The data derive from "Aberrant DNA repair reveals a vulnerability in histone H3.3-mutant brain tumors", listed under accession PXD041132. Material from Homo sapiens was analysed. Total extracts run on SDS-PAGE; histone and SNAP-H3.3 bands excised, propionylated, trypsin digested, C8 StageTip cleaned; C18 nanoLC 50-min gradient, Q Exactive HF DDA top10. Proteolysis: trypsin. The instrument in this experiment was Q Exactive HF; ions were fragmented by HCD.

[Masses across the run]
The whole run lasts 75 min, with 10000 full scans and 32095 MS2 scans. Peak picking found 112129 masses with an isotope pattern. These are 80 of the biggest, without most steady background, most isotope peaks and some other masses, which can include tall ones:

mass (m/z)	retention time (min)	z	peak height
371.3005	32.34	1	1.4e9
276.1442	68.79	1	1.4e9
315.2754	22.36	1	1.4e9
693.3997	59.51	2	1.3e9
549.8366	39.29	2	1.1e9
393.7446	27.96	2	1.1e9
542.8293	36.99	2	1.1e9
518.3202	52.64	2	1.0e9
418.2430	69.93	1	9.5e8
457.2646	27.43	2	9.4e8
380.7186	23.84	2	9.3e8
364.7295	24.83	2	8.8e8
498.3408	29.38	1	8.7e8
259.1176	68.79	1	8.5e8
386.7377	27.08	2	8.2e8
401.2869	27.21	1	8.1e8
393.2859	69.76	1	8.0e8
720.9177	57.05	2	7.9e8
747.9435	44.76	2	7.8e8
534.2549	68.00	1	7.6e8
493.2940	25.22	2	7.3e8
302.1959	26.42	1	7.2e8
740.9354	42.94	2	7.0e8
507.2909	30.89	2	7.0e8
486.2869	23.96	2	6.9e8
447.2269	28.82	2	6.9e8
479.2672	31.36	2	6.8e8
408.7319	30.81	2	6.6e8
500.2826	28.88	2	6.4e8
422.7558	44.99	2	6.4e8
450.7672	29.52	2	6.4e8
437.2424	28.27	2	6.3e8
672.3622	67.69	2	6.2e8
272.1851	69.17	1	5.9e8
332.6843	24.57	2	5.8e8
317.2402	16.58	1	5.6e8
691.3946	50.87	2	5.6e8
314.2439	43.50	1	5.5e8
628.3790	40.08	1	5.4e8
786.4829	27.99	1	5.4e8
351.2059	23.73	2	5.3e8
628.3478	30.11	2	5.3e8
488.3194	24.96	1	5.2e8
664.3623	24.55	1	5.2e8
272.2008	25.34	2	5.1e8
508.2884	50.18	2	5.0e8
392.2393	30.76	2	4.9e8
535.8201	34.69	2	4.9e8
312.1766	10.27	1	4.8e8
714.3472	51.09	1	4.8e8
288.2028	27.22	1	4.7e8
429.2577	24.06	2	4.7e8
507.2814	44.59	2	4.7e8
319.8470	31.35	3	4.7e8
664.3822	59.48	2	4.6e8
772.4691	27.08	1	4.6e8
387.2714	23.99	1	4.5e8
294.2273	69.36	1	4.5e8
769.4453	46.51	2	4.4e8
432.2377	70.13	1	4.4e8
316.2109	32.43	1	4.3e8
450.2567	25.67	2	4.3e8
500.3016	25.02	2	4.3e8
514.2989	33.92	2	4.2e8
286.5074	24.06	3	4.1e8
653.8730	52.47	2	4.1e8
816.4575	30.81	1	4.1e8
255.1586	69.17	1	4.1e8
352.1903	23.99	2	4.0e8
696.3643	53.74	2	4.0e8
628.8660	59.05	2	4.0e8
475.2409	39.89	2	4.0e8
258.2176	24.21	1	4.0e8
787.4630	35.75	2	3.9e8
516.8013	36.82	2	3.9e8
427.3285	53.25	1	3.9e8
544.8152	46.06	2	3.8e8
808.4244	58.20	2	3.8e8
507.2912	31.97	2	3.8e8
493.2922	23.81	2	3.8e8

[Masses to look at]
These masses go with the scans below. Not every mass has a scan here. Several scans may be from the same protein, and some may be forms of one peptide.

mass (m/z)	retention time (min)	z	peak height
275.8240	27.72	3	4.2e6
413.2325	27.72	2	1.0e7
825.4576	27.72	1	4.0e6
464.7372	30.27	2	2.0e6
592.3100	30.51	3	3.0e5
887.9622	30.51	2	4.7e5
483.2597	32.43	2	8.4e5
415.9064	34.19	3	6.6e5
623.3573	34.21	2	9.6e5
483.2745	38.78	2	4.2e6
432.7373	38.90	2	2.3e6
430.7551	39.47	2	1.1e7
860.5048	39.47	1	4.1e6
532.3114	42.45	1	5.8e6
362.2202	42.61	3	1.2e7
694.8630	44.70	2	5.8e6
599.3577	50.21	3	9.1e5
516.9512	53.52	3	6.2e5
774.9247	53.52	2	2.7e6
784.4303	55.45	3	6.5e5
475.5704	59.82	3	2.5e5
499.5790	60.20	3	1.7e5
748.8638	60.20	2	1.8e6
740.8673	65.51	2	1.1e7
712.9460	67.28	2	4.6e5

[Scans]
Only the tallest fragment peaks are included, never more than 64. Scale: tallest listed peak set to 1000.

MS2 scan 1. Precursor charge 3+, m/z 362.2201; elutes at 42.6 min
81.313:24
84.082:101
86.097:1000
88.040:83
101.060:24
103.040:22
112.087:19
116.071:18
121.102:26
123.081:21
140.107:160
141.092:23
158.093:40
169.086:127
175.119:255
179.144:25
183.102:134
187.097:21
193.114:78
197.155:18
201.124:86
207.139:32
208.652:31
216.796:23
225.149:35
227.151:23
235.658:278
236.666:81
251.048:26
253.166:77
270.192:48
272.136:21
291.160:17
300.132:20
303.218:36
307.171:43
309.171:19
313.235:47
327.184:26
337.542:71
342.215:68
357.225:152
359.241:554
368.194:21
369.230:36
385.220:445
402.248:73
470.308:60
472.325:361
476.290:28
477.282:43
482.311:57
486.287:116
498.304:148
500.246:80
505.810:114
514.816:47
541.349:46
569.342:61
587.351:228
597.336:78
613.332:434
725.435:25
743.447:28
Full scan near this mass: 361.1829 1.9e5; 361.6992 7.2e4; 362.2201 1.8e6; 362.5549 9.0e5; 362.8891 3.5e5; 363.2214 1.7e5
Putative IDs:
1. IRDIDLK[Propionyl]R | 90%
Interpreted peaks:
- 86.10: immonium L/I
- 359.24: y2
- 385.22: b3
- 613.33: b5
- 472.33: y3
- 175.12: y1
- 587.35: y4
- 357.23: a3
- 498.30: b4
- 486.29: y7++
- 88.04: immonium D
- 236.67: y3++
- 500.25: internal-RDID
- 193.11: b3++
- 253.17: b2-NH3
- 342.22: y2-NH3
- 569.34: y4-H2O
- 470.31: a4
- 270.19: b2
- 477.28: y7-H2O++
- 307.17: b5++
- 158.09: y1-NH3
- 272.14: internal-RD
- 368.19: b3-NH3
- 112.09: immonium R-NH3

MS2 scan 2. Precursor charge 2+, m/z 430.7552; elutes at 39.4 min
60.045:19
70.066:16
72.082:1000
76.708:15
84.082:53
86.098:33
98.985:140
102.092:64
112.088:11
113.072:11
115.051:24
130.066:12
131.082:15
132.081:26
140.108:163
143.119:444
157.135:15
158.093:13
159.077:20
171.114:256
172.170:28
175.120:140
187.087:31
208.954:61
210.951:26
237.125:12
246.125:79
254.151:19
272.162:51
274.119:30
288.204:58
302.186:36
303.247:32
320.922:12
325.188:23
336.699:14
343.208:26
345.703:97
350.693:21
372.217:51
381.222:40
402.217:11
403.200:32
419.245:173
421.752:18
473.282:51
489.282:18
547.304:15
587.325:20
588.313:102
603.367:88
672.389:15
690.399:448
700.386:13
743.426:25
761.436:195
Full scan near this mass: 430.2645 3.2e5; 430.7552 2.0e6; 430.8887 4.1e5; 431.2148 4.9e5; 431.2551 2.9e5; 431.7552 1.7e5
Putative IDs:
1. VASK[Propionyl]MLR | 90%
Interpreted peaks:
- 72.08: immonium V
- 690.40: y5
- 143.12: a2
- 171.11: b2
- 761.44: y6
- 419.25: y3
- 175.12: y1
- 345.70: y5++
- 603.37: y4
- 288.20: y2
- 372.22: y6-H2O++
- 272.16: internal-SK[Propionyl]
- 381.22: y6++
- 302.19: y4++
- 86.10: immonium L/I
- 403.20: internal-SK[Propionyl]M
- 743.43: y6-H2O
- 159.08: internal-AS
- 254.15: internal-SK[Propionyl]-H2O
- 60.05: immonium S
- 421.75: p-H2O++
- 672.39: y5-H2O
- 131.08: internal-AS-CO
- 336.70: y5-H2O++
- 158.09: y1-NH3
- 112.09: immonium R-NH3
- 402.22: y3-NH3

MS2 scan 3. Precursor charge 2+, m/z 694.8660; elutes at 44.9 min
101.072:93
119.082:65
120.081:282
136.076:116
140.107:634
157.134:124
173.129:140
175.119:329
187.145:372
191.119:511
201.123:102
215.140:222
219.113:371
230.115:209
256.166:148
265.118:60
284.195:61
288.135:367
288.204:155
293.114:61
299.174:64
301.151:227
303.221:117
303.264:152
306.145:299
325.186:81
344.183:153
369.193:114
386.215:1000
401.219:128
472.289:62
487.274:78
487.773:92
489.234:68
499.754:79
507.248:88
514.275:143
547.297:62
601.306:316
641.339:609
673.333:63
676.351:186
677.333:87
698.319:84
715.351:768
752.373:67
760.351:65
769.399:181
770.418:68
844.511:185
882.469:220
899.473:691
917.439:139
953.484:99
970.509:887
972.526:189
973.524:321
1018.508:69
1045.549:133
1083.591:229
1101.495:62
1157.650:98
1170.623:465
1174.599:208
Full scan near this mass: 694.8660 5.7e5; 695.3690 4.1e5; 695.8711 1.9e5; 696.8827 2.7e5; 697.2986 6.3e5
Putative IDs:
1. AFSLAK[Propionyl]NSQPNR | 90%
Interpreted peaks:
- 386.22: y3
- 970.51: y8
- 715.35: y6
- 899.47: y7
- 191.12: a2
- 1170.62: y10
- 219.11: b2
- 288.14: b3-H2O
- 175.12: y1
- 601.31: y5
- 306.15: b3
- 120.08: immonium F
- 1083.59: y9
- 256.17: internal-AK[Propionyl]
- 514.28: y4
- 173.13: internal-SL-CO
- 401.22: b4-H2O
- 369.19: y3-NH3
- 201.12: internal-SL
- 953.48: y8-NH3
- 101.07: immonium Q
- 698.32: y6-NH3
- 770.42: b7-H2O
- 299.17: internal-K[Propionyl]N

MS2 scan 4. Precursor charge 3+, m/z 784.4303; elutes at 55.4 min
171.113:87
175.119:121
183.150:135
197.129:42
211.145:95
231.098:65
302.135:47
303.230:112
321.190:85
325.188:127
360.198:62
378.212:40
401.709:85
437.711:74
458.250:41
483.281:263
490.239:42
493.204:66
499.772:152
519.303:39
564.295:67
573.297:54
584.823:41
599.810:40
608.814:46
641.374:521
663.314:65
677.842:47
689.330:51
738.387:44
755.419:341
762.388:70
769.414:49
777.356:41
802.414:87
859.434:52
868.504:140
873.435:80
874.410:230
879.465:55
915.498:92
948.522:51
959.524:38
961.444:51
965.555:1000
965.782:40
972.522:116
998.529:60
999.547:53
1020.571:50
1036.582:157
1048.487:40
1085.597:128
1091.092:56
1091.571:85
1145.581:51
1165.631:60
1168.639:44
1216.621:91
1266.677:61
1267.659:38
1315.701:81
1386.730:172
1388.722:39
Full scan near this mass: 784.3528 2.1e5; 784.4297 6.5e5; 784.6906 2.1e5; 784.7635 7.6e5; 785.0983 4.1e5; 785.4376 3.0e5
Putative IDs: unassigned

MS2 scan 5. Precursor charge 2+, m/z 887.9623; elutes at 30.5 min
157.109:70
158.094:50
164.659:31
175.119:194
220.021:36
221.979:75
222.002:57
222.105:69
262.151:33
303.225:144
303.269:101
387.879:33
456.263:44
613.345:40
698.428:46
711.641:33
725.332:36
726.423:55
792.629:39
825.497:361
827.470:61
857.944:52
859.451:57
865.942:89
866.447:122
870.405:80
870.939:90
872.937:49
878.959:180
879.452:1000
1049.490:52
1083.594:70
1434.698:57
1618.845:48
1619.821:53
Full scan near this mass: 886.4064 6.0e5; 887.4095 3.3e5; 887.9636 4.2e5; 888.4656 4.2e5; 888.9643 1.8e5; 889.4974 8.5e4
Putative IDs:
1. RK[Propionyl]GSQITQQSTNQSR | 90%
Interpreted peaks:
- 879.45: p-NH3++
- 175.12: y1
- 878.96: p-H2O++
- 1083.59: b9
- 157.11: y1-H2O
- 827.47: b7
- 1434.70: y13
- 726.42: b6
- 1049.49: y9
- 158.09: y1-NH3
- 1618.85: y14
- 698.43: a6
- 613.35: b5
- 262.15: y2

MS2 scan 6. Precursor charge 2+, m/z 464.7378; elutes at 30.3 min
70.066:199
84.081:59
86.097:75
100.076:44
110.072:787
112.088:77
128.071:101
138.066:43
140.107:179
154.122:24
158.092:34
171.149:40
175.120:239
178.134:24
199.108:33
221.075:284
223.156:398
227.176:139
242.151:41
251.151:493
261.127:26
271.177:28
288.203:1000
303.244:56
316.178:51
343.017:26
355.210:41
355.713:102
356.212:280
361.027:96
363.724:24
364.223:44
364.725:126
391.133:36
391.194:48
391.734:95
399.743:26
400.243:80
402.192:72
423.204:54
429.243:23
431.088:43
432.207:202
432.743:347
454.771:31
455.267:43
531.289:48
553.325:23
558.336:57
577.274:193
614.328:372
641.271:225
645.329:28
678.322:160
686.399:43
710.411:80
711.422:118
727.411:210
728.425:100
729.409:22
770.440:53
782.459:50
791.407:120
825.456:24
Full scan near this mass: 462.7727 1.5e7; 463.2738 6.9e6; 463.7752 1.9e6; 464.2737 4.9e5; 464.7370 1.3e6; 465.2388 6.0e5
Putative IDs:
1. HLM[Oxidation]QDLR | 99%
Interpreted peaks:
- 288.20: y2
- 110.07: immonium H
- 251.15: b2
- 223.16: a2
- 614.33: y5-CH4SO
- 175.12: y1
- 641.27: b5
- 727.41: y6-CH4SO
- 577.27: b5-CH4SO
- 678.32: y5
- 791.41: y6
- 112.09: immonium R-NH3
- 86.10: immonium L/I
- 531.29: y4
- 158.09: y1-NH3
- 271.18: y2-NH3
- 261.13: internal-LM[Oxidation]

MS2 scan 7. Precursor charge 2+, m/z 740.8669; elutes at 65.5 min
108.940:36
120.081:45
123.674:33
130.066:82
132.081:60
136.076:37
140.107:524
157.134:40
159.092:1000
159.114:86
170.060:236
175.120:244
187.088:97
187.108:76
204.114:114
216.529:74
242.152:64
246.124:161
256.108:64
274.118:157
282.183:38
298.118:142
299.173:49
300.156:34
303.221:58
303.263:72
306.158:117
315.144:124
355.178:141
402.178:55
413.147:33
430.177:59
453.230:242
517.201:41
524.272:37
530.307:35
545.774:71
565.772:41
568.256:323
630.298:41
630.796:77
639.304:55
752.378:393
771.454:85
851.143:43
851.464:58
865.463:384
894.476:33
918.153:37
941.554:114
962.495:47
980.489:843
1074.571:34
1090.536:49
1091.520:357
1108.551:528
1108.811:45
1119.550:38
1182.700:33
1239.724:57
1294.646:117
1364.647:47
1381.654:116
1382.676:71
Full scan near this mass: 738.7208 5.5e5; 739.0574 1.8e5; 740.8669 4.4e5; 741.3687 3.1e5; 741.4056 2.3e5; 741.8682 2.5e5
Putative IDs:
1. VSWQDLK[Propionyl]DFMR | 90%
Interpreted peaks:
- 159.09: immonium W
- 980.49: y7
- 1108.55: y8
- 752.38: y5
- 865.46: y6
- 1091.52: y8-NH3
- 568.26: y4
- 175.12: y1
- 453.23: y3
- 246.12: internal-SW-CO
- 274.12: internal-SW
- 355.18: b3-H2O
- 315.14: internal-WQ
- 306.16: y2
- 1381.65: y10
- 159.11: a2
- 187.11: b2
- 545.77: y8-H2O++
- 256.11: internal-SW-H2O
- 430.18: internal-WQD
- 639.30: y9-NH3++
- 402.18: internal-SWQ
- 1090.54: y8-H2O
- 1364.65: y10-NH3
- 120.08: immonium F
- 300.16: internal-K[Propionyl]D

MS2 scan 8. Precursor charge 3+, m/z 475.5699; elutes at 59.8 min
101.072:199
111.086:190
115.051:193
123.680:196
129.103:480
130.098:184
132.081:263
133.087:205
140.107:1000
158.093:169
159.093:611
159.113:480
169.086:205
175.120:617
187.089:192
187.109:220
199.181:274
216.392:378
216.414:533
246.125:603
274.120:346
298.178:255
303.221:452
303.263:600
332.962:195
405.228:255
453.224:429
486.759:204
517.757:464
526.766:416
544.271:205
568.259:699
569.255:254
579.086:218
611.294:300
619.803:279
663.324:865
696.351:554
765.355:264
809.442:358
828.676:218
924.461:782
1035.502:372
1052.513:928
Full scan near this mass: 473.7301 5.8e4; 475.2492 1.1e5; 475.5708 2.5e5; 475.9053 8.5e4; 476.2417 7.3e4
Against scan 7, this peptide measures about 56.03 Da lighter. The peaks in common include scan 7's b2, y1, y3 and y4. Shifted by that mass: that scan's y5 to 696.35, y6 to 809.44, y7 to 924.46, y8 to 1052.51.
Putative IDs:
1. VSWQDLKDFMR | 99%
Interpreted peaks:
- 1052.51: y8
- 663.32: y10++
- 924.46: y7
- 568.26: y4
- 175.12: y1
- 159.09: immonium W
- 246.13: internal-SW-CO
- 696.35: y5
- 159.11: a2
- 517.76: y8-H2O++
- 453.22: y3
- 526.77: y8++
- 1035.50: y8-NH3
- 809.44: y6
- 274.12: internal-SW
- 611.29: y9-NH3++
- 619.80: y9++
- 405.23: y6++
- 187.11: b2
- 101.07: immonium Q
- 158.09: y1-NH3

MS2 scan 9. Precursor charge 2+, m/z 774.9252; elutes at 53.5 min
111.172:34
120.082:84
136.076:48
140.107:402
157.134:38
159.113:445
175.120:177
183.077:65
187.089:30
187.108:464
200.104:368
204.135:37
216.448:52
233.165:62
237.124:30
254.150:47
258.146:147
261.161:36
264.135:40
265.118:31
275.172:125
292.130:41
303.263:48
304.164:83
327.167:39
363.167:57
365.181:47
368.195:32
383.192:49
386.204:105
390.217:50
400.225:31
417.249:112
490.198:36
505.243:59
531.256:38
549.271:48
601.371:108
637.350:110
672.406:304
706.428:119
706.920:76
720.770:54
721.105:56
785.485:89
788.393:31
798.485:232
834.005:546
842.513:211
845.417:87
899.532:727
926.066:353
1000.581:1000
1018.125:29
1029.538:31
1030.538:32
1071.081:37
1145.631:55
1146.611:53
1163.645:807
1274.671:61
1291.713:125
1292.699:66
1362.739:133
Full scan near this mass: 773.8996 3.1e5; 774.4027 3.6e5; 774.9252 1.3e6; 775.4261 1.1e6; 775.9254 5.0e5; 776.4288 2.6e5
Putative IDs:
1. SVAQYTGGIAK[Propionyl]LER | 90%
Interpreted peaks:
- 1000.58: y9
- 1163.65: y10
- 899.53: y8
- 187.11: b2
- 159.11: a2
- 200.10: internal-AQ
- 672.41: y5
- 842.51: y7
- 175.12: y1
- 258.15: b3
- 1362.74: y12
- 1291.71: y11
- 417.25: y3
- 637.35: y11-H2O++
- 601.37: y4
- 386.20: b4
- 785.49: y6
- 304.16: y2
- 1274.67: y11-NH3
- 363.17: internal-AQY
- 1145.63: y10-H2O
- 1146.61: y10-NH3
- 549.27: b5
- 136.08: immonium Y
- 292.13: internal-QY
- 264.14: internal-QY-CO
- 531.26: b5-H2O
- 368.20: b4-H2O
- 400.23: y3-NH3
- 265.12: internal-YT
- 237.12: internal-YT-CO

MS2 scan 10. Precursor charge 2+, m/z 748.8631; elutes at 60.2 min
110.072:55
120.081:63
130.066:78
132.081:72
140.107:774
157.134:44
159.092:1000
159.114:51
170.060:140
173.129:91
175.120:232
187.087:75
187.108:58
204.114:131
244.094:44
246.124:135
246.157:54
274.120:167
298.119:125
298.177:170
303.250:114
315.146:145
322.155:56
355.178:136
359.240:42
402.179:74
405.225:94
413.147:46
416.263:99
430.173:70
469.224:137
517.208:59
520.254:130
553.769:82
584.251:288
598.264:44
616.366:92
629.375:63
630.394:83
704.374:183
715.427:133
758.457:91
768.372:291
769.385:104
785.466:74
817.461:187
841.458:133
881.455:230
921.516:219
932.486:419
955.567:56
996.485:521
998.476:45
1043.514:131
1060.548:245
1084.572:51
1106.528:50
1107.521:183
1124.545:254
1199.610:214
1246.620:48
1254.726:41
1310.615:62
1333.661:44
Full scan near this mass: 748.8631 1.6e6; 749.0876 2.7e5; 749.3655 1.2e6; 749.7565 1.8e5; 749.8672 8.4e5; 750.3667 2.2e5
Compared with scan 7, this peptide measures about 15.99 Da heavier. Recurring here: that scan's b2 and y1. Moved by the same mass: scan 7's y2 to 322.16, y3 to 469.22, y4 to 584.25, y5 to 768.37, y6 to 881.46.
Putative IDs:
1. VSWQDLK[Propionyl]DFM[Oxidation]R | 90%
Interpreted peaks:
- 159.09: immonium W
- 996.49: y7
- 932.49: y7-CH4SO
- 768.37: y5
- 584.25: y4
- 1124.55: y8
- 1060.55: y8-CH4SO
- 175.12: y1
- 881.46: y6
- 817.46: y6-CH4SO
- 704.37: y5-CH4SO
- 1107.52: y8-NH3
- 469.22: y3
- 355.18: b3-H2O
- 520.25: y4-CH4SO
- 405.23: y3-CH4SO
- 553.77: y8-H2O++
- 402.18: internal-SWQ
- 430.17: internal-WQD
- 120.08: immonium F
- 1310.62: y9
- 517.21: internal-SWQD
- 187.11: b2
- 322.16: y2
- 159.11: a2
- 1106.53: y8-H2O
- 1246.62: y9-CH4SO
- 598.26: b5-H2O
- 1333.66: y10-CH4SO

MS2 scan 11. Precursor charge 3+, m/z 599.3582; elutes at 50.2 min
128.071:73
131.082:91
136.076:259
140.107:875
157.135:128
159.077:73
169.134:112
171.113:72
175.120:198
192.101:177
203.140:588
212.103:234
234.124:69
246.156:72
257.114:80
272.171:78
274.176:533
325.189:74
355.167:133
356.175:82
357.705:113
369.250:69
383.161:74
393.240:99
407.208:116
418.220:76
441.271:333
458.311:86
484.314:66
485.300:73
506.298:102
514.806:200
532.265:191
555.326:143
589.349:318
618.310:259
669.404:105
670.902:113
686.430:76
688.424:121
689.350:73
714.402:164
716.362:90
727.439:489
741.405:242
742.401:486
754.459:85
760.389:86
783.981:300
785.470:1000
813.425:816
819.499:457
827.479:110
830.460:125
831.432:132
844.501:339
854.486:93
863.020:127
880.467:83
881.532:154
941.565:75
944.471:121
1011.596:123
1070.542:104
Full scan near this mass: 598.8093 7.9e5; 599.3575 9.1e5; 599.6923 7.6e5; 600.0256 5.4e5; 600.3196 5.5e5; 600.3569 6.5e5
Putative IDs:
1. ASAILRSQK[Propionyl]PVMVK[Propionyl]R | 90%
Interpreted peaks:
- 785.47: y6
- 727.44: y11++
- 819.50: y13++
- 589.35: y4
- 783.98: y12++
- 212.10: b3-H2O
- 175.12: y1
- 863.02: y14++
- 1011.60: b9
- 688.42: y5
- 670.90: y10++
- 827.48: b8
- 506.30: b9++
- 393.24: y6++
- 131.08: a2
- 458.31: y3
- 325.19: b4-H2O
- 159.08: b2
- 485.30: y7++

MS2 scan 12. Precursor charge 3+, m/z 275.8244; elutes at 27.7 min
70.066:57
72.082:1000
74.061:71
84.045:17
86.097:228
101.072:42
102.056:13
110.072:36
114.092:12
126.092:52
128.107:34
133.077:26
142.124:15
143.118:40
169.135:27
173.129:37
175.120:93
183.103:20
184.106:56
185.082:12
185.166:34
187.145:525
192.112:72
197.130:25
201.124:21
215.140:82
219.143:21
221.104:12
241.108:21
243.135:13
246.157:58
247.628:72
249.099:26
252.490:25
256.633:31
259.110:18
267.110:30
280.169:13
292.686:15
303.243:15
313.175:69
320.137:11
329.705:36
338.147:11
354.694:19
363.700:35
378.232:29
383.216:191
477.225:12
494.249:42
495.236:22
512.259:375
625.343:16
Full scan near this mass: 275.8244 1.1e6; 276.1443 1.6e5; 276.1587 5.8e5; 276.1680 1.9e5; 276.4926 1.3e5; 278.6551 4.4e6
Putative IDs:
1. VTIEHAR | 99%
Interpreted peaks:
- 72.08: immonium V
- 187.15: internal-TI-CO
- 512.26: y4
- 86.10: immonium L/I
- 383.22: y3
- 175.12: y1
- 215.14: internal-TI
- 247.63: y4-H2O++
- 192.11: y3++
- 74.06: immonium T
- 313.18: y5++
- 246.16: y2
- 494.25: y4-H2O
- 173.13: a2
- 110.07: immonium H
- 363.70: y6++
- 256.63: y4++
- 267.11: internal-EH
- 249.10: internal-EH-H2O
- 197.13: internal-TI-H2O
- 495.24: y4-NH3
- 201.12: b2
- 354.69: y6-H2O++
- 84.05: immonium E-H2O
- 625.34: y5
- 102.06: immonium E
- 243.14: internal-IE
- 338.15: internal-EHA
- 320.14: internal-EHA-H2O

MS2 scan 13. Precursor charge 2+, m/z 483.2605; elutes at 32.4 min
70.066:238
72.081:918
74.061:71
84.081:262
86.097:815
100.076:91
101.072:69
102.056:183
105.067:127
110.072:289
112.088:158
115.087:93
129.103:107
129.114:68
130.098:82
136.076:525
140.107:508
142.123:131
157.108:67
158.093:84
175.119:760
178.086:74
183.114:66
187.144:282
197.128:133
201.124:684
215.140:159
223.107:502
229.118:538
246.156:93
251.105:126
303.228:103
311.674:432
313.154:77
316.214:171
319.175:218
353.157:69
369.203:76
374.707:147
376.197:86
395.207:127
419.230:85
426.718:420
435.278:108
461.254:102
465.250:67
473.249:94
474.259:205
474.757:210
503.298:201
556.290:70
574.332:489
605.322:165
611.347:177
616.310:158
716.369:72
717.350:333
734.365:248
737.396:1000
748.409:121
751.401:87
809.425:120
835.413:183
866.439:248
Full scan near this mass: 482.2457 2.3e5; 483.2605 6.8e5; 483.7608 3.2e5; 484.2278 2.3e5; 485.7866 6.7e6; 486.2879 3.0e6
Putative IDs:
1. VEYAK[Propionyl]SGR | 90%
Interpreted peaks:
- 737.40: y6
- 72.08: immonium V
- 175.12: y1
- 201.12: a2
- 229.12: b2
- 136.08: immonium Y
- 574.33: y5
- 717.35: b6-NH3
- 734.37: b6
- 866.44: y7
- 319.18: y3
- 474.76: p-H2O++ 13C
- 474.26: p-H2O++
- 503.30: y4
- 102.06: immonium E
- 112.09: immonium R-NH3
- 419.23: internal-YAK[Propionyl]
- 158.09: y1-NH3
- 369.20: y6++
- 716.37: b6-H2O
- 129.11: immonium R
- 157.11: y1-H2O

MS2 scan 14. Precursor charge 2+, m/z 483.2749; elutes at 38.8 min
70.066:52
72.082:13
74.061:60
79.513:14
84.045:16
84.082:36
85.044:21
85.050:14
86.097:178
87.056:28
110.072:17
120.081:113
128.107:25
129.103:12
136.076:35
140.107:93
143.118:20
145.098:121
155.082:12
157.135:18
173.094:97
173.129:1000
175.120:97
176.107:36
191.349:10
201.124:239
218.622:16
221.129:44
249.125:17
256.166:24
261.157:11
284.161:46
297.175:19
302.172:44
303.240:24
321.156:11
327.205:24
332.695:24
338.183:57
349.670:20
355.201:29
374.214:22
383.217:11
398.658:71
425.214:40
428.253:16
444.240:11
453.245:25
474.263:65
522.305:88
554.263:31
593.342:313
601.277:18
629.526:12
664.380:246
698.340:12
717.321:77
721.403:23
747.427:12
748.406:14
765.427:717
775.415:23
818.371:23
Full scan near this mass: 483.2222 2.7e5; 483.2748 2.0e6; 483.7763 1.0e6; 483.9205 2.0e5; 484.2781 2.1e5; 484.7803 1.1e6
Putative IDs:
1. SITAAK[Propionyl]YR | 90%
Interpreted peaks:
- 173.13: a2
- 765.43: y6
- 593.34: y4
- 664.38: y5
- 201.12: b2
- 86.10: immonium L/I
- 145.10: internal-TA-CO
- 173.09: internal-TA
- 175.12: y1
- 522.31: y3
- 74.06: immonium T
- 338.18: y2
- 284.16: b3-H2O
- 302.17: b3
- 136.08: immonium Y
- 355.20: b4-H2O
- 256.17: internal-AK[Propionyl]
- 327.21: internal-AAK[Propionyl]
- 332.70: y5++
- 374.21: y6-H2O++
- 297.18: y4++
- 428.25: internal-TAAK[Propionyl]
- 748.41: y6-NH3
- 155.08: internal-TA-H2O
- 321.16: y2-NH3
- 383.22: y6++

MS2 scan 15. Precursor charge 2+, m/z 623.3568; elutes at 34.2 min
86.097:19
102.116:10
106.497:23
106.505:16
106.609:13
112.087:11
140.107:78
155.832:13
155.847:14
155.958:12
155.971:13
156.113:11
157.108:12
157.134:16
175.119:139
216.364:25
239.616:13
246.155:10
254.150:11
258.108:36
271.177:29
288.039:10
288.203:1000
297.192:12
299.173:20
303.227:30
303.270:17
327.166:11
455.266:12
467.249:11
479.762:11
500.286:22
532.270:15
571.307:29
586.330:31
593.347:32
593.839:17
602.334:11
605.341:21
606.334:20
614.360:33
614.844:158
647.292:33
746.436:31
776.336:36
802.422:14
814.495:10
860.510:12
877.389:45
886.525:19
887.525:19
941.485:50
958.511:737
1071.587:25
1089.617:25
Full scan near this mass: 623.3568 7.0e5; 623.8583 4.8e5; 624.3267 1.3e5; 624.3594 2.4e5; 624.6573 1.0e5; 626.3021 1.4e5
Putative IDs:
1. K[Propionyl]NKYRPDLR | 85%
Interpreted peaks:
- 288.20: y2
- 958.51: b7
- 614.84: p-NH3++
- 175.12: y1
- 941.49: b7-NH3
- 614.36: p-H2O++
- 746.44: b5
- 271.18: a2
- 1071.59: b8
- 500.29: y4
- 299.17: b2
- 86.10: immonium L/I
- 157.13: a1
- 802.42: y6-NH3
- 157.11: y1-H2O
- 479.76: b7++
- 112.09: immonium R-NH3

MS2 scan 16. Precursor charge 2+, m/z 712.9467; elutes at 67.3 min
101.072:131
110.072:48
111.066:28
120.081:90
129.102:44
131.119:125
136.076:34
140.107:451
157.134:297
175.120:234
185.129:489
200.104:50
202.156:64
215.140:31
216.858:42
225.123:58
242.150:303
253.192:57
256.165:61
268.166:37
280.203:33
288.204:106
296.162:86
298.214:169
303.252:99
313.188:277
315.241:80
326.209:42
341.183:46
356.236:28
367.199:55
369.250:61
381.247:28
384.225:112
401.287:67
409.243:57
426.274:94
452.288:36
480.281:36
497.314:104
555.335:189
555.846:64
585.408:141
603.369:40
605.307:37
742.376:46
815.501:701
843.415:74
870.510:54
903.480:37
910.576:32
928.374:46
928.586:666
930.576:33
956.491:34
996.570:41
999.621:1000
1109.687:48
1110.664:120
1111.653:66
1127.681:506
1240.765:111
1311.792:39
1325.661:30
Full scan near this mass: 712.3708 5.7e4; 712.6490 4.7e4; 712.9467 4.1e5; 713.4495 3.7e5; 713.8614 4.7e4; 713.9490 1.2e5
Putative IDs:
1. LALQALTEK[Propionyl]LLR | 90%
Interpreted peaks:
- 999.62: y8
- 815.50: y6
- 928.59: y7
- 1127.68: y9
- 185.13: b2
- 242.15: internal-LQ
- 157.13: a2
- 313.19: internal-ALQ
- 175.12: y1
- 555.34: y9-H2O++
- 298.21: b3
- 585.41: y4
- 101.07: immonium Q
- 1110.66: y9-NH3
- 384.23: internal-ALQA
- 1240.77: y10
- 288.20: y2
- 497.31: b5
- 426.27: b4
- 401.29: y3
- 409.24: b4-NH3
- 200.10: internal-QA
- 1311.79: y11
- 480.28: b5-NH3
- 280.20: b3-H2O
- 910.58: y7-H2O
- 215.14: internal-LT

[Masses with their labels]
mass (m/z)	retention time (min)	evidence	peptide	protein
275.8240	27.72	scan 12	VTIEHAR	SRSF5
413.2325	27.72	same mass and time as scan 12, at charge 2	VTIEHAR	SRSF5
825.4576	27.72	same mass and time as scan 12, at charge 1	VTIEHAR	SRSF5
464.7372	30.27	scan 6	HLM[Oxidation]QDLR	BRIX1
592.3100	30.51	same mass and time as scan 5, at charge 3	RK[Propionyl]GSQITQQSTNQSR	CDK9
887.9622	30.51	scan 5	RK[Propionyl]GSQITQQSTNQSR	CDK9
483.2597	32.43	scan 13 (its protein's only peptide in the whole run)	VEYAK[Propionyl]SGR	PARP1 (rests on one peptide)
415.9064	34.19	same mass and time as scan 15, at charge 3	K[Propionyl]NKYRPDLR	RPL28
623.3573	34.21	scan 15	K[Propionyl]NKYRPDLR	RPL28
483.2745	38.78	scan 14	SITAAK[Propionyl]YR	BRIX1
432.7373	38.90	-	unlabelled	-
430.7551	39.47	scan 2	VASK[Propionyl]MLR	PMPCA
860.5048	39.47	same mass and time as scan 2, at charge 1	VASK[Propionyl]MLR	PMPCA
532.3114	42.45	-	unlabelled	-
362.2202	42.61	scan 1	IRDIDLK[Propionyl]R	SRSF5
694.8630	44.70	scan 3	AFSLAK[Propionyl]NSQPNR	CDK9
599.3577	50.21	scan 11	ASAILRSQK[Propionyl]PVMVK[Propionyl]R	RPL28
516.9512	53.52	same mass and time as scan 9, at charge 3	SVAQYTGGIAK[Propionyl]LER	PMPCA
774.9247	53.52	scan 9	SVAQYTGGIAK[Propionyl]LER	PMPCA
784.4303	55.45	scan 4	unlabelled	-
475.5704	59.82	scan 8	VSWQDLKDFMR	SRSF5
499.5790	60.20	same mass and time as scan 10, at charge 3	VSWQDLK[Propionyl]DFM[Oxidation]R	SRSF5
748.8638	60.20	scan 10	VSWQDLK[Propionyl]DFM[Oxidation]R	SRSF5
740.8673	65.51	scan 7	VSWQDLK[Propionyl]DFMR	SRSF5
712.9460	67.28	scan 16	LALQALTEK[Propionyl]LLR	CKAP4

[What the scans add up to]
- Scans 1, 7, 8, 10 and 12: 3 peptides of Serine/arginine-rich splicing factor 5 (SRSF5, Q13243). These scans cover residues 30-37, 67-73 and 119-129 of its 272 residues.
- Scans 2 and 9: 2 peptides of Mitochondrial-processing peptidase subunit alpha (PMPCA, Q10713). These scans cover residues 289-302 and 480-486 of its 525 residues.
- Scans 3 and 5: 2 peptides of Cyclin-dependent kinase 9 (CDK9, P50750). These scans cover residues 173-184 and 344-358 of its 372 residues.
- Scans 6 and 14: 2 peptides of Ribosome biogenesis protein BRX1 homolog (BRIX1, Q8TDN6). These scans cover residues 76-82 and 271-278 of its 353 residues.
- Scans 11 and 15: 2 peptides of Large ribosomal subunit protein eL28 (RPL28, P46779). These scans cover residues 99-107 and 114-128 of its 137 residues.